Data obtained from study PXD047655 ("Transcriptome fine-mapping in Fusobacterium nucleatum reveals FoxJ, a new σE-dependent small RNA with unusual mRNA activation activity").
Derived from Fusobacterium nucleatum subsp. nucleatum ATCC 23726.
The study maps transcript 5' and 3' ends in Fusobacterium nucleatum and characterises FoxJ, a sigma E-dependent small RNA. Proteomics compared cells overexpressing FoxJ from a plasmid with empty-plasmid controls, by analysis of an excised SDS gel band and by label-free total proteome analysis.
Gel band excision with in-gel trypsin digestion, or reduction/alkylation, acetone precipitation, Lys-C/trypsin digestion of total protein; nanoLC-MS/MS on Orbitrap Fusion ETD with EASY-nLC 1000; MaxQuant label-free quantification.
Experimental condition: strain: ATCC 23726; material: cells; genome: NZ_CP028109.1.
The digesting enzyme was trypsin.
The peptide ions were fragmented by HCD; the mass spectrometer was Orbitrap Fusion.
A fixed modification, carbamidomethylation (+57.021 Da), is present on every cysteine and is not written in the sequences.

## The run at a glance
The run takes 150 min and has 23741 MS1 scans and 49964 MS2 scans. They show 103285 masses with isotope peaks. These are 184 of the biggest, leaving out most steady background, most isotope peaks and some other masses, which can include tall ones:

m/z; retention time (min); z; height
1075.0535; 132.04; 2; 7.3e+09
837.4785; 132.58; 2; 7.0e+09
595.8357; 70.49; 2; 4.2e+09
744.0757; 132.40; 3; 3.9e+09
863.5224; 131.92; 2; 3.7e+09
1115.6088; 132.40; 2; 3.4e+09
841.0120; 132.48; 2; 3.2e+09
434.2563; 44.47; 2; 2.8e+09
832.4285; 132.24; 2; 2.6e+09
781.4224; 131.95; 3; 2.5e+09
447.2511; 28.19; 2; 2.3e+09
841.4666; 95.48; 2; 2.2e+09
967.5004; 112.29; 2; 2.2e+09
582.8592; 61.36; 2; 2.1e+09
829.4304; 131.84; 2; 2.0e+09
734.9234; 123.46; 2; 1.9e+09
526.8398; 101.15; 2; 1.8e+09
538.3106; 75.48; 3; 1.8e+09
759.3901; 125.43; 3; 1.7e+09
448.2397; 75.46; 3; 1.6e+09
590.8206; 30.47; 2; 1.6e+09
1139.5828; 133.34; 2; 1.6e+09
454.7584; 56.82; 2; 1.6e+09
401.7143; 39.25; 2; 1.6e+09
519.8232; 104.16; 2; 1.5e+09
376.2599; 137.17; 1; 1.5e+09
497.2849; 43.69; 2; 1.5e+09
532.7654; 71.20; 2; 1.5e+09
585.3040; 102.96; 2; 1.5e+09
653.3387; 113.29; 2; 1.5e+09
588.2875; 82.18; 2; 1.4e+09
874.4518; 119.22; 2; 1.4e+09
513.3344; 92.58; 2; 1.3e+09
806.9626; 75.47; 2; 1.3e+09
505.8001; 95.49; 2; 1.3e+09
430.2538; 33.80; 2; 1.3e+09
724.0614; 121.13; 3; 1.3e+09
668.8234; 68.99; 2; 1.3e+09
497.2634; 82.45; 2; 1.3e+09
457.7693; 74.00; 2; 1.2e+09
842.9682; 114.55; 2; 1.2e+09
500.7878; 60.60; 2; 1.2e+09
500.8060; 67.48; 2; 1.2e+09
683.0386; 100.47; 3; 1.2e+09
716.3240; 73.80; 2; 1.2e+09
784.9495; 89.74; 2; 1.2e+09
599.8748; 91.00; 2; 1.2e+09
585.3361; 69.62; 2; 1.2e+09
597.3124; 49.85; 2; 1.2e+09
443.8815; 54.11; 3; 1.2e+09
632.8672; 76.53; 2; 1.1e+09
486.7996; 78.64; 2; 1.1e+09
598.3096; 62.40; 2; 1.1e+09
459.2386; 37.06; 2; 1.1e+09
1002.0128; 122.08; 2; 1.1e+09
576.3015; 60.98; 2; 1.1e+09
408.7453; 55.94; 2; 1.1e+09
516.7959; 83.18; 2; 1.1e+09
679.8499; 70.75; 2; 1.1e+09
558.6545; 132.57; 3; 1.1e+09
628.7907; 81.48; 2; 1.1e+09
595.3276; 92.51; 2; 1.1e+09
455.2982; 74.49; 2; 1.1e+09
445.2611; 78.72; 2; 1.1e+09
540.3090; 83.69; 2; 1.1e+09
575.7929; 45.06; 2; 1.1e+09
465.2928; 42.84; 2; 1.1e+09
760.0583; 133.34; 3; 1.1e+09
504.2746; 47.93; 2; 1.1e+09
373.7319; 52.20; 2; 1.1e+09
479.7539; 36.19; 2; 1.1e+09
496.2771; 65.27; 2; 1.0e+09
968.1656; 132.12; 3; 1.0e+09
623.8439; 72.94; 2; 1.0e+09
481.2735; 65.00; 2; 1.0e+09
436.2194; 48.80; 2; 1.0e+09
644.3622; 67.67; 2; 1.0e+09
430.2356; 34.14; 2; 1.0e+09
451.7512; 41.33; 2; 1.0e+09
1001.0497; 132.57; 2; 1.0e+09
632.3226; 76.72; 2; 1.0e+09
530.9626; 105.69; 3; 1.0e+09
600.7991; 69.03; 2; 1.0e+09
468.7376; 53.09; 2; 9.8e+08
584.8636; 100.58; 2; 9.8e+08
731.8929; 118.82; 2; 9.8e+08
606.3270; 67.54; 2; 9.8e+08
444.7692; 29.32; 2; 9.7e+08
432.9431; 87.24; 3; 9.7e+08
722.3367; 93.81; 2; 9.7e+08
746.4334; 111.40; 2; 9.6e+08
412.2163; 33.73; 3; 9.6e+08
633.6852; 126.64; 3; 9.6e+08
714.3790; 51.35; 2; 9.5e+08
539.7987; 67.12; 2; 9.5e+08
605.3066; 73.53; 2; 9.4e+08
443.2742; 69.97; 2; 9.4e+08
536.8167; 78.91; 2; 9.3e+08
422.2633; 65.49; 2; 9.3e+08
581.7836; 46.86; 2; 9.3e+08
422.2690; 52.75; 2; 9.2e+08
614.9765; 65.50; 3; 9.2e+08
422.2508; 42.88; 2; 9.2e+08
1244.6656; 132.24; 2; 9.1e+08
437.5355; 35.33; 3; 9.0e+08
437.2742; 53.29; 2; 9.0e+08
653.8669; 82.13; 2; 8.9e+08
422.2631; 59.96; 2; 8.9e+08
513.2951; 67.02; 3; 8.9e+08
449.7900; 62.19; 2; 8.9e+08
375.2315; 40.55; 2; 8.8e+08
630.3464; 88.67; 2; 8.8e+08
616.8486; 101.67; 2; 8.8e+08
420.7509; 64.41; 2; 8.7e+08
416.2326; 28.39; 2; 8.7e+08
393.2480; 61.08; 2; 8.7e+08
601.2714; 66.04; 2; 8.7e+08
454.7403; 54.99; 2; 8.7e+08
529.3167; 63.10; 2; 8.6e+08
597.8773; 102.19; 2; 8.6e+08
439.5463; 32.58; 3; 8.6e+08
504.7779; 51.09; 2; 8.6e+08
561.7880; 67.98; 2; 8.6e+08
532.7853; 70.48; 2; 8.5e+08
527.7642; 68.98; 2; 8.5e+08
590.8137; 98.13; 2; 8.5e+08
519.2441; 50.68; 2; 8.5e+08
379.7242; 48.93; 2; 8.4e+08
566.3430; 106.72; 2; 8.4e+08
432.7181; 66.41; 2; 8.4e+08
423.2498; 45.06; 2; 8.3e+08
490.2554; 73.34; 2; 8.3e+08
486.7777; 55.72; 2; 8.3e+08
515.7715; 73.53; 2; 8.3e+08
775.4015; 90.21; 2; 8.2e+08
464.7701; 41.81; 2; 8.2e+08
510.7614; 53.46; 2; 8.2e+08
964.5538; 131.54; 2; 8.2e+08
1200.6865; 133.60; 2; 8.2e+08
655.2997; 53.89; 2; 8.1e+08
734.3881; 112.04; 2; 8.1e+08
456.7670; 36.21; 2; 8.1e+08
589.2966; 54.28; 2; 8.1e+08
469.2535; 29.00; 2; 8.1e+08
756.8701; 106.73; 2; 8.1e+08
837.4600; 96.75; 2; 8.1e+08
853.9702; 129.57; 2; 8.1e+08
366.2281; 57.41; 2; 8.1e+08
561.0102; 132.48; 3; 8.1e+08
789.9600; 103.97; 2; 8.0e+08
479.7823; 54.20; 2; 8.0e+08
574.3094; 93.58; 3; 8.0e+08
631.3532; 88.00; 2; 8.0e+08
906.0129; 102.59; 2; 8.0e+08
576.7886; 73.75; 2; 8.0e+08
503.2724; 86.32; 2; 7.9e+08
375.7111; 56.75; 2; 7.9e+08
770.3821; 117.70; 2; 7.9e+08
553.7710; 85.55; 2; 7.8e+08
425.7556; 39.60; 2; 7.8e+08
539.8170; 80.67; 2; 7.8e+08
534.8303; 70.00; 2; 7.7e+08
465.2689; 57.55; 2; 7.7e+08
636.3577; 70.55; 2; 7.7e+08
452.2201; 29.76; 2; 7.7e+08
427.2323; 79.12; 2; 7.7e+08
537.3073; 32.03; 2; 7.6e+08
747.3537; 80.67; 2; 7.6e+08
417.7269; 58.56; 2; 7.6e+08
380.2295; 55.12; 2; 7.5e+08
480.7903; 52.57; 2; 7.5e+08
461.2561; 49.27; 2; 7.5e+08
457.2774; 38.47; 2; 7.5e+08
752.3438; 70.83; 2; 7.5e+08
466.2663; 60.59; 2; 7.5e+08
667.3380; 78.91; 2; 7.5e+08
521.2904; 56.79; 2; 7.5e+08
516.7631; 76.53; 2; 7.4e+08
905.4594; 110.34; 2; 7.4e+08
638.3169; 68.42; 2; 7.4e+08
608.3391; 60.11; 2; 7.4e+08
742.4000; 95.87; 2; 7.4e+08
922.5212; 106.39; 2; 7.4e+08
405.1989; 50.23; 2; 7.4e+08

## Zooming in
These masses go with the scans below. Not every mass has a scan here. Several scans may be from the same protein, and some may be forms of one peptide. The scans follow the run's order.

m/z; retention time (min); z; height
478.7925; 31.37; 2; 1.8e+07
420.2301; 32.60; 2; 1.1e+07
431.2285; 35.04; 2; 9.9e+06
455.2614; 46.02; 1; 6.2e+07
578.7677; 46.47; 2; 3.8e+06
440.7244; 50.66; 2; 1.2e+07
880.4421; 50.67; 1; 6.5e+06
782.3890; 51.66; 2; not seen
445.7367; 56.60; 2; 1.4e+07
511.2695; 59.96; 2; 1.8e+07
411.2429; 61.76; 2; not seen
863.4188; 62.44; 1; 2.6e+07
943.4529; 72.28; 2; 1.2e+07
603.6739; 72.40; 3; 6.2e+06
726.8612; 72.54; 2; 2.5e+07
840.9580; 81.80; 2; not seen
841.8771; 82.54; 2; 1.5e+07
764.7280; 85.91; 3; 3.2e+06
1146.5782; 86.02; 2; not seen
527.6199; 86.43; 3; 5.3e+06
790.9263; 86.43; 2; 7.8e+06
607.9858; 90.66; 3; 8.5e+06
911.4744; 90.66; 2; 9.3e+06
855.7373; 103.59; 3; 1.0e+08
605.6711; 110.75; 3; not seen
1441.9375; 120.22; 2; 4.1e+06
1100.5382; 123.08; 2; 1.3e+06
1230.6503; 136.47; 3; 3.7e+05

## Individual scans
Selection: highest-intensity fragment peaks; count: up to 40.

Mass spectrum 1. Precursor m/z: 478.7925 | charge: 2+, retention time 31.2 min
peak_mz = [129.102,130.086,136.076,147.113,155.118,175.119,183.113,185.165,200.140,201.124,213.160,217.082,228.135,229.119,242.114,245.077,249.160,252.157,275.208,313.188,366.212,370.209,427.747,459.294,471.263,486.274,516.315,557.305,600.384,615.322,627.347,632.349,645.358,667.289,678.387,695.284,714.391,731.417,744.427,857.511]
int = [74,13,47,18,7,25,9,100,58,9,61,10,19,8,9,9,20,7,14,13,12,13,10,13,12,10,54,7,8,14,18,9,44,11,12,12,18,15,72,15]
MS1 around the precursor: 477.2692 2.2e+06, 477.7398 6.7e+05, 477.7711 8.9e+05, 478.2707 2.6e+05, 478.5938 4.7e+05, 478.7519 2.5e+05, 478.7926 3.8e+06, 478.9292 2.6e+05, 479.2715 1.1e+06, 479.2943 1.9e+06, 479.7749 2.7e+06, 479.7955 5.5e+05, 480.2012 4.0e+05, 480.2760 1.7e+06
Proposed peptide: VLVEGPSKK, confident, 99%
Protein: tRNA-2-methylthio-N(6)-dimethylallyladenosine synthase (miaB, Q8RG43)
Peak assignments: 129.102 -> y1-H2O; 130.086 -> y1-NH3; 147.113 -> y1; 185.165 -> a2; 201.124 -> internal VE-CO; 213.160 -> b2; 229.119 -> internal VE; 242.114 -> internal GPS; 275.208 -> y2; 313.188 -> internal PSK; 370.209 -> internal GPSK; 459.294 -> y4; 516.315 -> y5; 627.347 -> y6-H2O; 645.358 -> y6; 744.427 -> y7; 857.511 -> y8

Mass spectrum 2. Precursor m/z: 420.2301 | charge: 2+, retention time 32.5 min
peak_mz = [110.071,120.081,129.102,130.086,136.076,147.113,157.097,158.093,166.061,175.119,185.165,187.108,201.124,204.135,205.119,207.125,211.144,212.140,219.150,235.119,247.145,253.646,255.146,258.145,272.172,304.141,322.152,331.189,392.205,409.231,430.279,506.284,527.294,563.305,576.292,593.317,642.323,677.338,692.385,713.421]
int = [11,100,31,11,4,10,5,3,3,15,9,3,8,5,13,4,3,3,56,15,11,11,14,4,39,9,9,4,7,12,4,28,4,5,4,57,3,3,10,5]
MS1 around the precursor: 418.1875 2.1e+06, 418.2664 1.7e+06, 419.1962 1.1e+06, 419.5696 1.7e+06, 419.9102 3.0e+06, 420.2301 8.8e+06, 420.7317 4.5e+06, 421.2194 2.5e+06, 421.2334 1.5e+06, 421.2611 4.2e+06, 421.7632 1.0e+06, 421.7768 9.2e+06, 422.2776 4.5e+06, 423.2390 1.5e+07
Proposed peptide: FVSPHPR, confident, 99%
Protein: tRNA-2-methylthio-N(6)-dimethylallyladenosine synthase (miaB, Q8RG43)
Peak assignments: 110.071 -> imm. H; 120.081 -> imm. F; 158.093 -> y1-NH3; 175.119 -> y1; 187.108 -> internal VS; 207.125 -> internal PH-CO; 219.150 -> a2; 235.119 -> internal PH; 247.145 -> b2; 253.646 -> y4++; 255.146 -> y2-NH3; 272.172 -> y2; 304.141 -> internal SPH-H2O; 322.152 -> internal SPH; 392.205 -> y3-NH3; 409.231 -> y3; 506.284 -> y4; 576.292 -> y5-NH3; 593.317 -> y5; 692.385 -> y6

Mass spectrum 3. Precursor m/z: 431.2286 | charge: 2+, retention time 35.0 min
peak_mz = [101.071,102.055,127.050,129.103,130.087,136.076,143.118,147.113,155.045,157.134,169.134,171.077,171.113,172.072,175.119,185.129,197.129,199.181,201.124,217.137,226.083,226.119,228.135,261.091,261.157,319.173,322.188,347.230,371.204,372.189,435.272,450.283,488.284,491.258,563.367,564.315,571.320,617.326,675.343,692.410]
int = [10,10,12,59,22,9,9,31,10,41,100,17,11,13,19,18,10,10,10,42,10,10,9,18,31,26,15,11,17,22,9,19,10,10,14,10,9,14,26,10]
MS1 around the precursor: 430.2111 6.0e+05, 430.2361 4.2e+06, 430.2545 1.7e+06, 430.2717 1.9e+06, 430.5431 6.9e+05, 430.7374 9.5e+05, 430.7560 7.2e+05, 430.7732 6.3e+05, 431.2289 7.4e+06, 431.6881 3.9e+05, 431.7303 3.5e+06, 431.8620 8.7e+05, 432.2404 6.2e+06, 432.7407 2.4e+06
Proposed peptide: LMEVQNK, probable, 85%
Protein: tRNA-2-methylthio-N(6)-dimethylallyladenosine synthase (miaB, Q8RG43)
Peak assignments: 101.071 -> imm. Q; 102.055 -> imm. E; 129.103 -> y1-H2O; 130.087 -> y1-NH3; 147.113 -> y1; 217.137 -> a2; 261.157 -> y2; 371.204 -> y3-H2O; 372.189 -> y3-NH3; 488.284 -> y4; 617.326 -> y5

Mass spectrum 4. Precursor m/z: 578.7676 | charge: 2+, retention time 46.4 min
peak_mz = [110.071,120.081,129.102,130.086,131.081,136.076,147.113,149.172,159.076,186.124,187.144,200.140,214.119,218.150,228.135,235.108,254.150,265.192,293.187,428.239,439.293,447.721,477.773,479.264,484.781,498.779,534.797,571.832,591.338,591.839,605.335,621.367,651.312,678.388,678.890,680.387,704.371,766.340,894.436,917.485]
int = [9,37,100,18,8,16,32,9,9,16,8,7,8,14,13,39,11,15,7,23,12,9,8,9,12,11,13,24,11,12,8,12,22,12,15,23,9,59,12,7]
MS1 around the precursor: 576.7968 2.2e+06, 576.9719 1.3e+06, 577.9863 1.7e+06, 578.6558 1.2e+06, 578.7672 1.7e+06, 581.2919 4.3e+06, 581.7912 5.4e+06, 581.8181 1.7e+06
Proposed peptide: DFKN(deam)GDNFAK, confident, 99%
Protein: tRNA-2-methylthio-N(6)-dimethylallyladenosine synthase (miaB, Q8RG43)
Peak assignments: 120.081 -> imm. F; 129.102 -> y1-H2O; 130.086 -> y1-NH3; 147.113 -> y1; 200.140 -> y2-H2O; 218.150 -> y2; 235.108 -> a2; 447.721 -> y8++; 479.264 -> y4; 651.312 -> y6; 766.340 -> y7; 894.436 -> y8

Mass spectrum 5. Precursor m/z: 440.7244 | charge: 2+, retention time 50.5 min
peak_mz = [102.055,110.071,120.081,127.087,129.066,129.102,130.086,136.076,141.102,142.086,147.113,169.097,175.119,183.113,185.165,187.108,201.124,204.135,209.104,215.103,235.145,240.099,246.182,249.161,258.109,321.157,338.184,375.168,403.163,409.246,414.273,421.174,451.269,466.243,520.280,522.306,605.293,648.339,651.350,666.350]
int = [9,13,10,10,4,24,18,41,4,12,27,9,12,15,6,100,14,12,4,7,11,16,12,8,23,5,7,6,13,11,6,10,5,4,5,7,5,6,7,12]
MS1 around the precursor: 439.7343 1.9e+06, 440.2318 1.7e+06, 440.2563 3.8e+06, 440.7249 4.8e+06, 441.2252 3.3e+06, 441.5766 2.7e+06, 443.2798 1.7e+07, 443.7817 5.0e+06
Proposed peptide: DVEQYVK, probable, 95%
Protein: tRNA-2-methylthio-N(6)-dimethylallyladenosine synthase (miaB, Q8RG43)
Peak assignments: 102.055 -> imm. E; 129.102 -> y1-H2O; 130.086 -> y1-NH3; 136.076 -> imm. Y; 147.113 -> y1; 187.108 -> a2; 215.103 -> b2; 240.099 -> internal EQ-H2O; 246.182 -> y2; 258.109 -> internal EQ; 403.163 -> internal EQY-H2O; 409.246 -> y3; 421.174 -> internal EQY; 520.280 -> y4-NH3; 648.339 -> y5-H2O; 666.350 -> y5

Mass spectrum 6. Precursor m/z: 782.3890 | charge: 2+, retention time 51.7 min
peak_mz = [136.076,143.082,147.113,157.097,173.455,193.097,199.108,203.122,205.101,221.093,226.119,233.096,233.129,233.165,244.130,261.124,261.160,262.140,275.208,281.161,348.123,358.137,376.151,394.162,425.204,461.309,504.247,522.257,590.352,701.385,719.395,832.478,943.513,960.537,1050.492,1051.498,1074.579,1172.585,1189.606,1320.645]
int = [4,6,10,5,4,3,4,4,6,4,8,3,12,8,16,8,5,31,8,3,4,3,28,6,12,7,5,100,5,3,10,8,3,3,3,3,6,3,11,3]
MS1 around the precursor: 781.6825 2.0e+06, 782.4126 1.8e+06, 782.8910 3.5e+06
Proposed peptide: AATMDNQIEESVKK, confident, 99%
Protein: tRNA-2-methylthio-N(6)-dimethylallyladenosine synthase (miaB, Q8RG43)
Peak assignments: 143.082 -> b2; 147.113 -> y1; 226.119 -> b3-H2O; 244.130 -> b3; 275.208 -> y2; 348.123 -> internal TMD; 358.137 -> internal DNQ; 461.309 -> y4; 590.352 -> y5; 701.385 -> y6-H2O; 719.395 -> y6; 832.478 -> y7; 943.513 -> y8-NH3; 960.537 -> y8; 1074.579 -> y9; 1172.585 -> y10-NH3; 1189.606 -> y10; 1320.645 -> y11

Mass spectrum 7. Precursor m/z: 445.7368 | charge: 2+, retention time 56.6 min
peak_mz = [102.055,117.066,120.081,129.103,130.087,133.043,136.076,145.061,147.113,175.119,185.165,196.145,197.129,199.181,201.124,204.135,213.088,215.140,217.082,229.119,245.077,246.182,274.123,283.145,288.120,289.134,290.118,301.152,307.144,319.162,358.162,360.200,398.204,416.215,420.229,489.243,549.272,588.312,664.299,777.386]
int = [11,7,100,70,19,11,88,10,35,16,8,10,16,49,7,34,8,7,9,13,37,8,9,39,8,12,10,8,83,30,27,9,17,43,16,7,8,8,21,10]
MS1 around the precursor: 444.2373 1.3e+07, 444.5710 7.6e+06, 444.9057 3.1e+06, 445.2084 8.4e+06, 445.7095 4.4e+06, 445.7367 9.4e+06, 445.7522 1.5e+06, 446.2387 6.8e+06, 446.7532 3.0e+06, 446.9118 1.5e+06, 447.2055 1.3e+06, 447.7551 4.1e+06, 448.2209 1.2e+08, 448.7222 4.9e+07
Proposed peptide: LLDEICK, confident, 99%
Protein: tRNA-2-methylthio-N(6)-dimethylallyladenosine synthase (miaB, Q8RG43)
Peak assignments: 102.055 -> imm. E; 129.103 -> y1-H2O; 130.087 -> y1-NH3; 133.043 -> imm. C(cam); 147.113 -> y1; 199.181 -> a2; 289.134 -> y2-H2O; 290.118 -> y2-NH3; 307.144 -> y2; 358.162 -> internal LDE; 420.229 -> y3; 549.272 -> y4; 664.299 -> y5; 777.386 -> y6

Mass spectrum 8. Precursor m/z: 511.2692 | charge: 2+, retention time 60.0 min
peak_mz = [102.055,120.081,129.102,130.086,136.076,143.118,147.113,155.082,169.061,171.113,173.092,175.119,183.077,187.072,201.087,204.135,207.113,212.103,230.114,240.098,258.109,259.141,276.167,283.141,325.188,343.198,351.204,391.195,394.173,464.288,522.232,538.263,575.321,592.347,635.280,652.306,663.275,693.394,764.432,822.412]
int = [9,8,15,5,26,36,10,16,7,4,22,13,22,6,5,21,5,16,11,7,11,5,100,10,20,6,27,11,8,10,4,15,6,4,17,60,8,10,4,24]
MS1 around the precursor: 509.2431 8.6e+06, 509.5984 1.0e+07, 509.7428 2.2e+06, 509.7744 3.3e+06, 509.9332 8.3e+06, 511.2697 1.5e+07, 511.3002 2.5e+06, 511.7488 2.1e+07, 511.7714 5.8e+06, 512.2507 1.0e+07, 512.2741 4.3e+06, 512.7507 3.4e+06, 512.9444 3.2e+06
Proposed peptide: EGAATQIFGK, confident, 99%
Protein: tRNA-2-methylthio-N(6)-dimethylallyladenosine synthase (miaB, Q8RG43)
Peak assignments: 102.055 -> a1; 120.081 -> imm. F; 129.102 -> y1-H2O; 130.086 -> y1-NH3; 147.113 -> y1; 169.061 -> b2-H2O; 187.072 -> b2; 204.135 -> y2; 230.114 -> a3; 240.098 -> b3-H2O; 258.109 -> b3; 325.188 -> internal TQI-H2O; 343.198 -> internal TQI; 351.204 -> y3; 464.288 -> y4; 575.321 -> y5-NH3; 592.347 -> y5; 693.394 -> y6; 764.432 -> y7

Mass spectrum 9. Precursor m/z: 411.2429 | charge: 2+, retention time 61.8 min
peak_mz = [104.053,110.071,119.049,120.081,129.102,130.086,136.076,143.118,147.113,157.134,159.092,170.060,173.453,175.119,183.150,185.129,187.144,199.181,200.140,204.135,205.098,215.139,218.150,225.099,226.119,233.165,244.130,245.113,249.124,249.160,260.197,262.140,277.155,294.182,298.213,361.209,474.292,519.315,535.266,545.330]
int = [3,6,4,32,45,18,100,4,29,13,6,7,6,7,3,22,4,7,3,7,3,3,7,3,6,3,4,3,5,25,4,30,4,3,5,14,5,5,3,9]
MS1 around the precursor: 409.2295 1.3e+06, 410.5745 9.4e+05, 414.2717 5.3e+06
Proposed peptide: YLALVDK, confident, 99%
Protein: tRNA-2-methylthio-N(6)-dimethylallyladenosine synthase (miaB, Q8RG43)
Peak assignments: 129.102 -> y1-H2O; 130.086 -> y1-NH3; 136.076 -> imm. Y; 147.113 -> y1; 157.134 -> internal LA-CO; 185.129 -> internal LA; 244.130 -> y2-H2O; 245.113 -> y2-NH3; 249.160 -> a2; 262.140 -> y2; 277.155 -> b2; 298.213 -> internal LAL; 361.209 -> y3; 474.292 -> y4; 545.330 -> y5

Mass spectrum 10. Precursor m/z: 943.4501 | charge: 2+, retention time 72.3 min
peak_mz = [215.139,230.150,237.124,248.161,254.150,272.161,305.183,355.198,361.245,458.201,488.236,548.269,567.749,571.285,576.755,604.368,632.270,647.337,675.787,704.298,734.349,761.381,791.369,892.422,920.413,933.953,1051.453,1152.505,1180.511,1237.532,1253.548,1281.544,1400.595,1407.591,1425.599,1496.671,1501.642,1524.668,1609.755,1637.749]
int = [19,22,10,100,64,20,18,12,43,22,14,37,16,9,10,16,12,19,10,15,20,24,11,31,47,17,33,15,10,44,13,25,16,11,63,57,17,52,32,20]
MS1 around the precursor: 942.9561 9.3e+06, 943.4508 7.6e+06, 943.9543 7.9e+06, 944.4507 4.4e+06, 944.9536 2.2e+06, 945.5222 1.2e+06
Proposed peptide: ASIITYGCQMNVNESAK, probable, 90%
Protein: tRNA-2-methylthio-N(6)-dimethylallyladenosine synthase (miaB, Q8RG43)
Peak assignments: 254.150 -> b3-H2O; 272.161 -> b3; 305.183 -> y3; 548.269 -> y5; 647.337 -> y6; 761.381 -> y7; 892.422 -> y8; 1180.511 -> y10; 1237.532 -> y11; 1400.595 -> y12; 1501.642 -> y13
Apparently also in the isolation window: EGRDLYGEMTESGVITK (2+), giving 248.161 -> y2; 361.245 -> y3; 458.201 -> b4; 571.285 -> b5; 604.368 -> y6; 734.349 -> b6; 791.369 -> b7; 920.413 -> b8; 1051.453 -> b9; 1152.505 -> b10; 1281.544 -> b11; 1425.599 -> b13; 1524.668 -> b14; 1637.749 -> b15

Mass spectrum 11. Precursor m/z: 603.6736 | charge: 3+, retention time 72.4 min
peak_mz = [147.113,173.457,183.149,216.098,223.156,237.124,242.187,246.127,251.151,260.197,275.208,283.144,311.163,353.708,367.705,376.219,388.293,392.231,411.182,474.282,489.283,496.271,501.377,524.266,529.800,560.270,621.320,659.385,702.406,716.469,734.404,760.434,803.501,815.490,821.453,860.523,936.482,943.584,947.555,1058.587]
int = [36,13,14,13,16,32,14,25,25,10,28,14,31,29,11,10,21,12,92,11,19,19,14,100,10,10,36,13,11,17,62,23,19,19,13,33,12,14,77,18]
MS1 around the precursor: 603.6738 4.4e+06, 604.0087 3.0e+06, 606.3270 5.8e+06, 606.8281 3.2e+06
Proposed peptide: CLHLPLQSGSSQILKK, confident, 99%
Protein: tRNA-2-methylthio-N(6)-dimethylallyladenosine synthase (miaB, Q8RG43)
Peak assignments: 147.113 -> y1; 216.098 -> internal QS; 223.156 -> internal LH-CO; 242.187 -> internal LK; 246.127 -> a2; 251.151 -> internal LH; 275.208 -> y2; 311.163 -> b5++; 367.705 -> b6++; 388.293 -> y3; 411.182 -> b3; 474.282 -> y9++; 496.271 -> a4; 501.377 -> y4; 524.266 -> b4; 529.800 -> y10-NH3++; 621.320 -> b5; 716.469 -> y6; 734.404 -> b6; 803.501 -> y7; 860.523 -> y8; 947.555 -> y9; 1058.587 -> y10-NH3

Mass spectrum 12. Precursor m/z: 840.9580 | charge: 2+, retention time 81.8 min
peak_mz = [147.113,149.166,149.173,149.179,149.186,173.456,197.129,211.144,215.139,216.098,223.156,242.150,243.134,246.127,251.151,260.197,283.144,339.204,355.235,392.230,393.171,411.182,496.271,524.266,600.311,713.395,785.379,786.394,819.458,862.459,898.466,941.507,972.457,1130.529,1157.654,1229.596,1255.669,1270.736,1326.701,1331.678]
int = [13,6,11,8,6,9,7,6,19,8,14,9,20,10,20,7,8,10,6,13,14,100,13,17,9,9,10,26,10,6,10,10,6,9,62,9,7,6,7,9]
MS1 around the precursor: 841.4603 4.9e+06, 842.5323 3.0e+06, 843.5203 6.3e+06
Compared with scan 11, this peptide measures about 128.10 Da lighter. The peaks in common include that scan's b3, b4 and y1. Moved by the same mass: scan 11's y3 to 260.197 (y2 here), y9 to 819.458 (y8 here).
Proposed peptide: CLHLPLQSGSSQILK, probable, 90%
Protein: tRNA-2-methylthio-N(6)-dimethylallyladenosine synthase (miaB, Q8RG43)
Peak assignments: 147.113 -> y1; 211.144 -> internal LP; 216.098 -> internal QS; 223.156 -> internal LH-CO; 242.150 -> internal LQ; 246.127 -> a2; 251.151 -> internal LH; 260.197 -> y2; 339.204 -> internal PLQ; 355.235 -> internal QIL; 393.171 -> b3-H2O; 411.182 -> b3; 496.271 -> a4; 524.266 -> b4; 819.458 -> y8; 862.459 -> b7; 1157.654 -> y11; 1270.736 -> y12
Apparently also in the isolation window: ELIASNLVEIGGHTTK (2+), giving 243.134 -> b2; 600.311 -> y6; 713.395 -> y7; 941.507 -> y9; 1255.669 -> y12; 1326.701 -> y13

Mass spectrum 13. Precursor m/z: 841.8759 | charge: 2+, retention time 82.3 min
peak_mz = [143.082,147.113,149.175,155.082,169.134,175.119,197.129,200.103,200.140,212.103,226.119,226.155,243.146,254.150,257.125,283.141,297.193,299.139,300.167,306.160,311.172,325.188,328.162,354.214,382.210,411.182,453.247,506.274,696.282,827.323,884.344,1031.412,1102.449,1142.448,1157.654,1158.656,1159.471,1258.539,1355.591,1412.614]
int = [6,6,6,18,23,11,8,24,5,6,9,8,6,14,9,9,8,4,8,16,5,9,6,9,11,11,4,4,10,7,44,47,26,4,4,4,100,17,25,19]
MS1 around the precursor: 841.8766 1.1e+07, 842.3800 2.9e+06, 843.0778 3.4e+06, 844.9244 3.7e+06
Proposed peptide: AAGAGPVGAFGMCTEMR, confident, 99%
Protein: Sodium:neurotransmitter symporter family protein (HMPREF0397_1803, D5RF18)
Peak assignments: 143.082 -> b2; 155.082 -> internal GP; 169.134 -> internal PV-CO; 175.119 -> y1; 197.129 -> internal PV; 200.103 -> b3; 226.119 -> internal AGP; 254.150 -> internal GPV; 257.125 -> internal AGAG; 283.141 -> internal GAGP; 300.167 -> a5; 306.160 -> y2; 311.172 -> internal GPVG; 325.188 -> internal AGPV; 328.162 -> b5; 506.274 -> b7-H2O; 696.282 -> y5; 827.323 -> y6; 884.344 -> y7; 1031.412 -> y8; 1102.449 -> y9; 1142.448 -> y10-NH3; 1159.471 -> y10; 1258.539 -> y11; 1355.591 -> y12; 1412.614 -> y13

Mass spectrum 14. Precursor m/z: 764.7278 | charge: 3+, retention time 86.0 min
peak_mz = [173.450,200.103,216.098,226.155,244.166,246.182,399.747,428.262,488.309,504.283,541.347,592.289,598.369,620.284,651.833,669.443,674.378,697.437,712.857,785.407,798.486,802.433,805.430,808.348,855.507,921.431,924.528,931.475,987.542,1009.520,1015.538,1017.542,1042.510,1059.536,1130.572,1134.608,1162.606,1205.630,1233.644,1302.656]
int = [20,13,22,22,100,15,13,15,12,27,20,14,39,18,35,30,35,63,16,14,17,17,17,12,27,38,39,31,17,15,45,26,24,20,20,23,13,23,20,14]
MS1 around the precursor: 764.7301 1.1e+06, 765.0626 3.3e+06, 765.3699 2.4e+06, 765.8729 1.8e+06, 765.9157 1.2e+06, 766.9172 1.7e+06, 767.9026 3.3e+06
Proposed peptide: RGTIIGVTGCFAQEQGEELVK, confident, 99%
Protein: tRNA-2-methylthio-N(6)-dimethylallyladenosine synthase (miaB, Q8RG43)
Peak assignments: 200.103 -> internal AQ; 246.182 -> y2; 399.747 -> b8++; 428.262 -> b4; 488.309 -> y4; 541.347 -> b5; 598.369 -> b6; 669.443 -> a7; 674.378 -> y6; 697.437 -> b7; 785.407 -> y7-NH3; 798.486 -> b8; 802.433 -> y7; 855.507 -> b9; 931.475 -> y8; 987.542 -> a10; 1015.538 -> b10; 1042.510 -> y9-NH3; 1059.536 -> y9; 1130.572 -> y10; 1134.608 -> a11; 1162.606 -> b11; 1233.644 -> b12

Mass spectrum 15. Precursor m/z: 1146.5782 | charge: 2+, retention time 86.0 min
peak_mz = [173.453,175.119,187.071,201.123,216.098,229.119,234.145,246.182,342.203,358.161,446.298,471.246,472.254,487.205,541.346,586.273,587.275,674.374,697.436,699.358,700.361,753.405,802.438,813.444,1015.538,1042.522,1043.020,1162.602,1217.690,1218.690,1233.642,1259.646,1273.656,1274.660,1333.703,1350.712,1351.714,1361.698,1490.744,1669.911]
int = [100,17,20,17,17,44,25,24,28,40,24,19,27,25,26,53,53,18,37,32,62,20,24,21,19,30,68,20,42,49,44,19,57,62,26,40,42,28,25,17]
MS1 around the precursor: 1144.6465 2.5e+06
The same neutral mass as scan 14, in a different charge state and at about the same time. The peaks in common include that scan's b5, b7, b10, b11, b12, y2, y6 and y7.
Proposed peptide: RGTIIGVTGCFAQEQGEELVK, probable, 90%
Protein: tRNA-2-methylthio-N(6)-dimethylallyladenosine synthase (miaB, Q8RG43)
Peak assignments: 246.182 -> y2; 342.203 -> internal ELV; 471.246 -> internal EELV; 541.346 -> b5; 674.374 -> y6; 697.436 -> b7; 802.438 -> y7; 1015.538 -> b10; 1162.602 -> b11; 1233.642 -> b12; 1333.703 -> a13; 1361.698 -> b13; 1490.744 -> b14

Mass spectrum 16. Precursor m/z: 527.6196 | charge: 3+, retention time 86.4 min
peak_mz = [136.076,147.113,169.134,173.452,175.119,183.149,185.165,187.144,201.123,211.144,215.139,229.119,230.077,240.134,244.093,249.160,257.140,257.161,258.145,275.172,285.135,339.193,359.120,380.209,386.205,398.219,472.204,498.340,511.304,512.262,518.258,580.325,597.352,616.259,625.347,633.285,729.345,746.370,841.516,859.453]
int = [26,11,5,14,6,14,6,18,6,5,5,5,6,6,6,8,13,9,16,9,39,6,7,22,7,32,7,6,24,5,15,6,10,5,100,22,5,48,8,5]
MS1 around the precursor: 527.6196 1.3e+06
Proposed peptide: HFILNPLIDNEQK, confident, 99%
Protein: ATP synthase subunit delta (atpH, Q8RGD9)
Peak assignments: 147.113 -> y1; 183.149 -> internal PL-CO; 201.123 -> internal ID-CO; 211.144 -> internal PL; 229.119 -> internal ID; 230.077 -> internal DN; 244.093 -> internal NE; 257.140 -> a2; 257.161 -> y2-H2O; 258.145 -> y2-NH3; 275.172 -> y2; 285.135 -> b2; 359.120 -> internal DNE; 380.209 -> b3-H2O; 386.205 -> y3-H2O; 398.219 -> b3; 472.204 -> internal IDNE; 511.304 -> b4; 518.258 -> y4; 597.352 -> a5; 616.259 -> y5-NH3; 625.347 -> b5; 633.285 -> y5; 729.345 -> y6-NH3; 746.370 -> y6; 859.453 -> y7

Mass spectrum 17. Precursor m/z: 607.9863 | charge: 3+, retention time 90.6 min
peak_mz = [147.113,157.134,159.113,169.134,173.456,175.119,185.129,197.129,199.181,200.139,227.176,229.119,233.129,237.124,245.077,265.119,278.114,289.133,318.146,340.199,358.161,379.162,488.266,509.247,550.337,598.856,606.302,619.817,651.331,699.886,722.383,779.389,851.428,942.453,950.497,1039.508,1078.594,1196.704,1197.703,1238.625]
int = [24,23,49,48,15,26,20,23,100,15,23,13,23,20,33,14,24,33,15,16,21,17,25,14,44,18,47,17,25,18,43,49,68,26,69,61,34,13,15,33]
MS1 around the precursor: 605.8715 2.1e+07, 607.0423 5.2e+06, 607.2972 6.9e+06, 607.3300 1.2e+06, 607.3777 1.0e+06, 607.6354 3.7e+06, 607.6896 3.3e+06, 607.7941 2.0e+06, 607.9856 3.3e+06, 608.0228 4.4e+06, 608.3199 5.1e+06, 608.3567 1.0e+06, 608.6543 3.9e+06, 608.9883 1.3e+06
Proposed peptide: LLDEICKVEGDYIVR, confident, 99%
Protein: tRNA-2-methylthio-N(6)-dimethylallyladenosine synthase (miaB, Q8RG43)
Peak assignments: 175.119 -> y1; 199.181 -> a2; 227.176 -> b2; 358.161 -> internal LDE; 550.337 -> y4; 619.817 -> y10++; 722.383 -> y6; 851.428 -> y7; 950.497 -> y8; 1078.594 -> y9; 1238.625 -> y10

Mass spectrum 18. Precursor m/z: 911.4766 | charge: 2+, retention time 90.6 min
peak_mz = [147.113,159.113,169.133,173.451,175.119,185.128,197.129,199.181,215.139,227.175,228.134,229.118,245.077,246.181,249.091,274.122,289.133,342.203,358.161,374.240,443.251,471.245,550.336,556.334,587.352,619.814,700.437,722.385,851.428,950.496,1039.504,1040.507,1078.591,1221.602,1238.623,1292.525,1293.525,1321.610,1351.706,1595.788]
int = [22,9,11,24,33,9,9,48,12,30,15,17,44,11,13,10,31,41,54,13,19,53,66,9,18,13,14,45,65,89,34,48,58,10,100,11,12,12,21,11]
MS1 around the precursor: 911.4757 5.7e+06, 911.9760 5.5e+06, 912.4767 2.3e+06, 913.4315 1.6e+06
Same neutral mass as scan 17, in a different charge state and at about the same time. The peaks in common include scan 17's y1, y4, y6, y7, y8, y9, y10 and y10++.
Proposed peptide: LLDEICKVEGDYIVR, confident, 99%
Protein: tRNA-2-methylthio-N(6)-dimethylallyladenosine synthase (miaB, Q8RG43)
Peak assignments: 175.119 -> y1; 199.181 -> a2; 227.175 -> b2; 229.118 -> internal LD; 245.077 -> internal DE; 274.122 -> internal IC; 289.133 -> internal CK; 342.203 -> b3; 358.161 -> internal LDE; 443.251 -> a4; 471.245 -> b4; 550.336 -> y4; 619.814 -> y10++; 722.385 -> y6; 851.428 -> y7; 950.496 -> y8; 1078.591 -> y9; 1221.602 -> y10-NH3; 1238.623 -> y10; 1351.706 -> y11; 1595.788 -> y13

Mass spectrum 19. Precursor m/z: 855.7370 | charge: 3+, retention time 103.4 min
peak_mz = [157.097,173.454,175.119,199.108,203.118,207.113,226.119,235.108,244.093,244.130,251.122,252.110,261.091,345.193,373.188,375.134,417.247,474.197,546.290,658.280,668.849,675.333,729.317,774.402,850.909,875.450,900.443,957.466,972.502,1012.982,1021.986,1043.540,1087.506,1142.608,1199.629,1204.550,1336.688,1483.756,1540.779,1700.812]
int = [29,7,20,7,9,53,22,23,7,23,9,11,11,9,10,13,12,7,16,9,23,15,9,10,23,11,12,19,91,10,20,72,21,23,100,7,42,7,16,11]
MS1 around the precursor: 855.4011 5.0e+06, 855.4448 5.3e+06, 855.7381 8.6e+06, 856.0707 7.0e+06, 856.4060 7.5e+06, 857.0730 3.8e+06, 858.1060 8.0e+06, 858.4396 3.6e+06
Proposed peptide: not identified
Some peaks fit a peptide that may have been co-isolated: GVSFMENVCGFHGVAPTVEELER (3+), giving 157.097 -> b2; 175.119 -> y1; 244.130 -> b3; 417.247 -> y3; 546.290 -> y4; 675.333 -> y5; 774.402 -> y6; 875.450 -> y7; 972.502 -> y8; 1043.540 -> y9; 1142.608 -> y10; 1199.629 -> y11; 1336.688 -> y12; 1483.756 -> y13; 1540.779 -> y14; 1700.812 -> y15

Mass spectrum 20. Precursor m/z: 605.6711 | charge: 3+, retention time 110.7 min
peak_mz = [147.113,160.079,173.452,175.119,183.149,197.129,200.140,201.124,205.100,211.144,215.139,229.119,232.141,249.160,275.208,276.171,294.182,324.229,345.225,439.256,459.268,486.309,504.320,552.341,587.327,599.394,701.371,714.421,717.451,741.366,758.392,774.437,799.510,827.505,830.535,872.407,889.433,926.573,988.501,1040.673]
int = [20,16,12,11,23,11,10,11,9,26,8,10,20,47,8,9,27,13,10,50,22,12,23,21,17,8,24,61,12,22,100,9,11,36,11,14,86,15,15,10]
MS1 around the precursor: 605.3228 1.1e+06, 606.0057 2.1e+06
Proposed peptide: KFPIIDIVMGNQNIGR, confident, 99%
Protein: tRNA-2-methylthio-N(6)-dimethylallyladenosine synthase (miaB, Q8RG43)
Peak assignments: 175.119 -> y1; 183.149 -> internal PI-CO; 201.124 -> internal ID-CO; 211.144 -> internal PI; 229.119 -> internal ID; 232.141 -> y2; 276.171 -> b2; 324.229 -> internal PII; 345.225 -> y3; 439.256 -> internal PIID; 459.268 -> y4; 486.309 -> b4; 552.341 -> internal PIIDI; 587.327 -> y5; 599.394 -> b5; 701.371 -> y6; 714.421 -> b6; 741.366 -> y7-NH3; 758.392 -> y7; 799.510 -> a7; 827.505 -> b7; 872.407 -> y8-NH3; 889.433 -> y8; 926.573 -> b8; 988.501 -> y9

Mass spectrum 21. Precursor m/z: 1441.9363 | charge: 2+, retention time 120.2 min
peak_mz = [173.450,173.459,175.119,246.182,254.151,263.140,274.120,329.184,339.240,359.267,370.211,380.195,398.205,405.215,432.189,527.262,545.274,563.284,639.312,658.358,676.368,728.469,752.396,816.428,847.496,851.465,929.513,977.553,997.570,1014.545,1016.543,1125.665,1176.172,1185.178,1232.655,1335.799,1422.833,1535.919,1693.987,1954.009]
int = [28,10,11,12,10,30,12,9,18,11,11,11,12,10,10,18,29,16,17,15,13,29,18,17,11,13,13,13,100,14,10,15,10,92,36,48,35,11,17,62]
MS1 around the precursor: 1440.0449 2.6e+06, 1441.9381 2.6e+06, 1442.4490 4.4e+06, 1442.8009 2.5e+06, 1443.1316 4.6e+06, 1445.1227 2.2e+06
Proposed peptide: none found

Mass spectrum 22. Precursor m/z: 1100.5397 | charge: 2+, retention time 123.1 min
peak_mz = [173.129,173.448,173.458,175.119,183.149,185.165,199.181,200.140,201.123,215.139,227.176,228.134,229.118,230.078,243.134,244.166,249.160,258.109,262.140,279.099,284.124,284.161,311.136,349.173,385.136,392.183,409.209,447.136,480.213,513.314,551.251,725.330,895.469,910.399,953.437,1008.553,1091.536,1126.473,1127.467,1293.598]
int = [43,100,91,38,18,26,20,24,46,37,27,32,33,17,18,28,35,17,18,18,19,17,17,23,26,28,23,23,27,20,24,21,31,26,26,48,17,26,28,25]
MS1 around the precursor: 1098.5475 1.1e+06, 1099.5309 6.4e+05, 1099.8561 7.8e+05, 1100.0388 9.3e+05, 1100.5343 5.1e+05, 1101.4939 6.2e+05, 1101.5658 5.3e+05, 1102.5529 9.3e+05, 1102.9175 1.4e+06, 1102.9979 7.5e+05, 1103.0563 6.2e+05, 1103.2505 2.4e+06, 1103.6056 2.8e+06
Proposed peptide: no confident match

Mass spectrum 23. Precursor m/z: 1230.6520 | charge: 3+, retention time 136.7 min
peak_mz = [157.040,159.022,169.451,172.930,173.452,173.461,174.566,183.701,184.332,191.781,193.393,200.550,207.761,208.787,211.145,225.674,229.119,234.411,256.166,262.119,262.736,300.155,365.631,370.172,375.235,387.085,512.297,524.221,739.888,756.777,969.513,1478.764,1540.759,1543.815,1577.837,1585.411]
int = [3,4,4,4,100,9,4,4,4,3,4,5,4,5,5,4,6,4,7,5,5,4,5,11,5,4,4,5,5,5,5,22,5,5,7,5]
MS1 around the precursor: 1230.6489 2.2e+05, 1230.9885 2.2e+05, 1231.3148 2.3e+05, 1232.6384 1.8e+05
Proposed peptide: unknown

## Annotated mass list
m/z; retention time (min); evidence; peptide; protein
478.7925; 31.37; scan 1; VLVEGPSKK; miaB
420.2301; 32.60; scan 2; FVSPHPR; miaB
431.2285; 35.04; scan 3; LMEVQNK; miaB
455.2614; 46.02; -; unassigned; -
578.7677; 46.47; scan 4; DFKN(deam)GDNFAK; miaB
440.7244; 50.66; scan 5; DVEQYVK; miaB
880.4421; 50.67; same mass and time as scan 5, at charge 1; DVEQYVK; miaB
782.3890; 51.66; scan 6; AATMDNQIEESVKK; miaB
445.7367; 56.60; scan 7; LLDEICK; miaB
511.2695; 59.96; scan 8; EGAATQIFGK; miaB
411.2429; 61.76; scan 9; YLALVDK; miaB
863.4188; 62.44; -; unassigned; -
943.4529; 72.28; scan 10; ASIITYGCQMNVNESAK; miaB
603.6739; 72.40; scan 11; CLHLPLQSGSSQILKK; miaB
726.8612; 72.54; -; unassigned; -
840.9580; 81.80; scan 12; CLHLPLQSGSSQILK; miaB
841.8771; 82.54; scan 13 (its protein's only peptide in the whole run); AAGAGPVGAFGMCTEMR; Sodium:neurotransmitter symporter family protein (D5RF18) (rests on one peptide)
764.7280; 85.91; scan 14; RGTIIGVTGCFAQEQGEELVK; miaB
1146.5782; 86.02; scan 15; RGTIIGVTGCFAQEQGEELVK; miaB
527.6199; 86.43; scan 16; HFILNPLIDNEQK; atpH
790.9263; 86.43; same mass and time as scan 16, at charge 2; HFILNPLIDNEQK; atpH
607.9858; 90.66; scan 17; LLDEICKVEGDYIVR; miaB
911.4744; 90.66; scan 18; LLDEICKVEGDYIVR; miaB
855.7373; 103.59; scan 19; unassigned; -
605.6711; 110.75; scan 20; KFPIIDIVMGNQNIGR; miaB
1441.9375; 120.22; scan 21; unassigned; -
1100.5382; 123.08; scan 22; unassigned; -
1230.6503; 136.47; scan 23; unassigned; -

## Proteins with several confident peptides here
- Scans 1, 2, 3, 4, 5, 6, 7, 8, 9, 10, 11, 12, 14, 15, 17, 18 and 20: 15 peptides of tRNA-2-methylthio-N(6)-dimethylallyladenosine synthase (miaB, Q8RG43). These scans cover residues 4-20, 51-60, 71-107, 181-187, 206-237, 256-271, 281-287, 341-354, 360-366 and 382-390 of its 435 residues.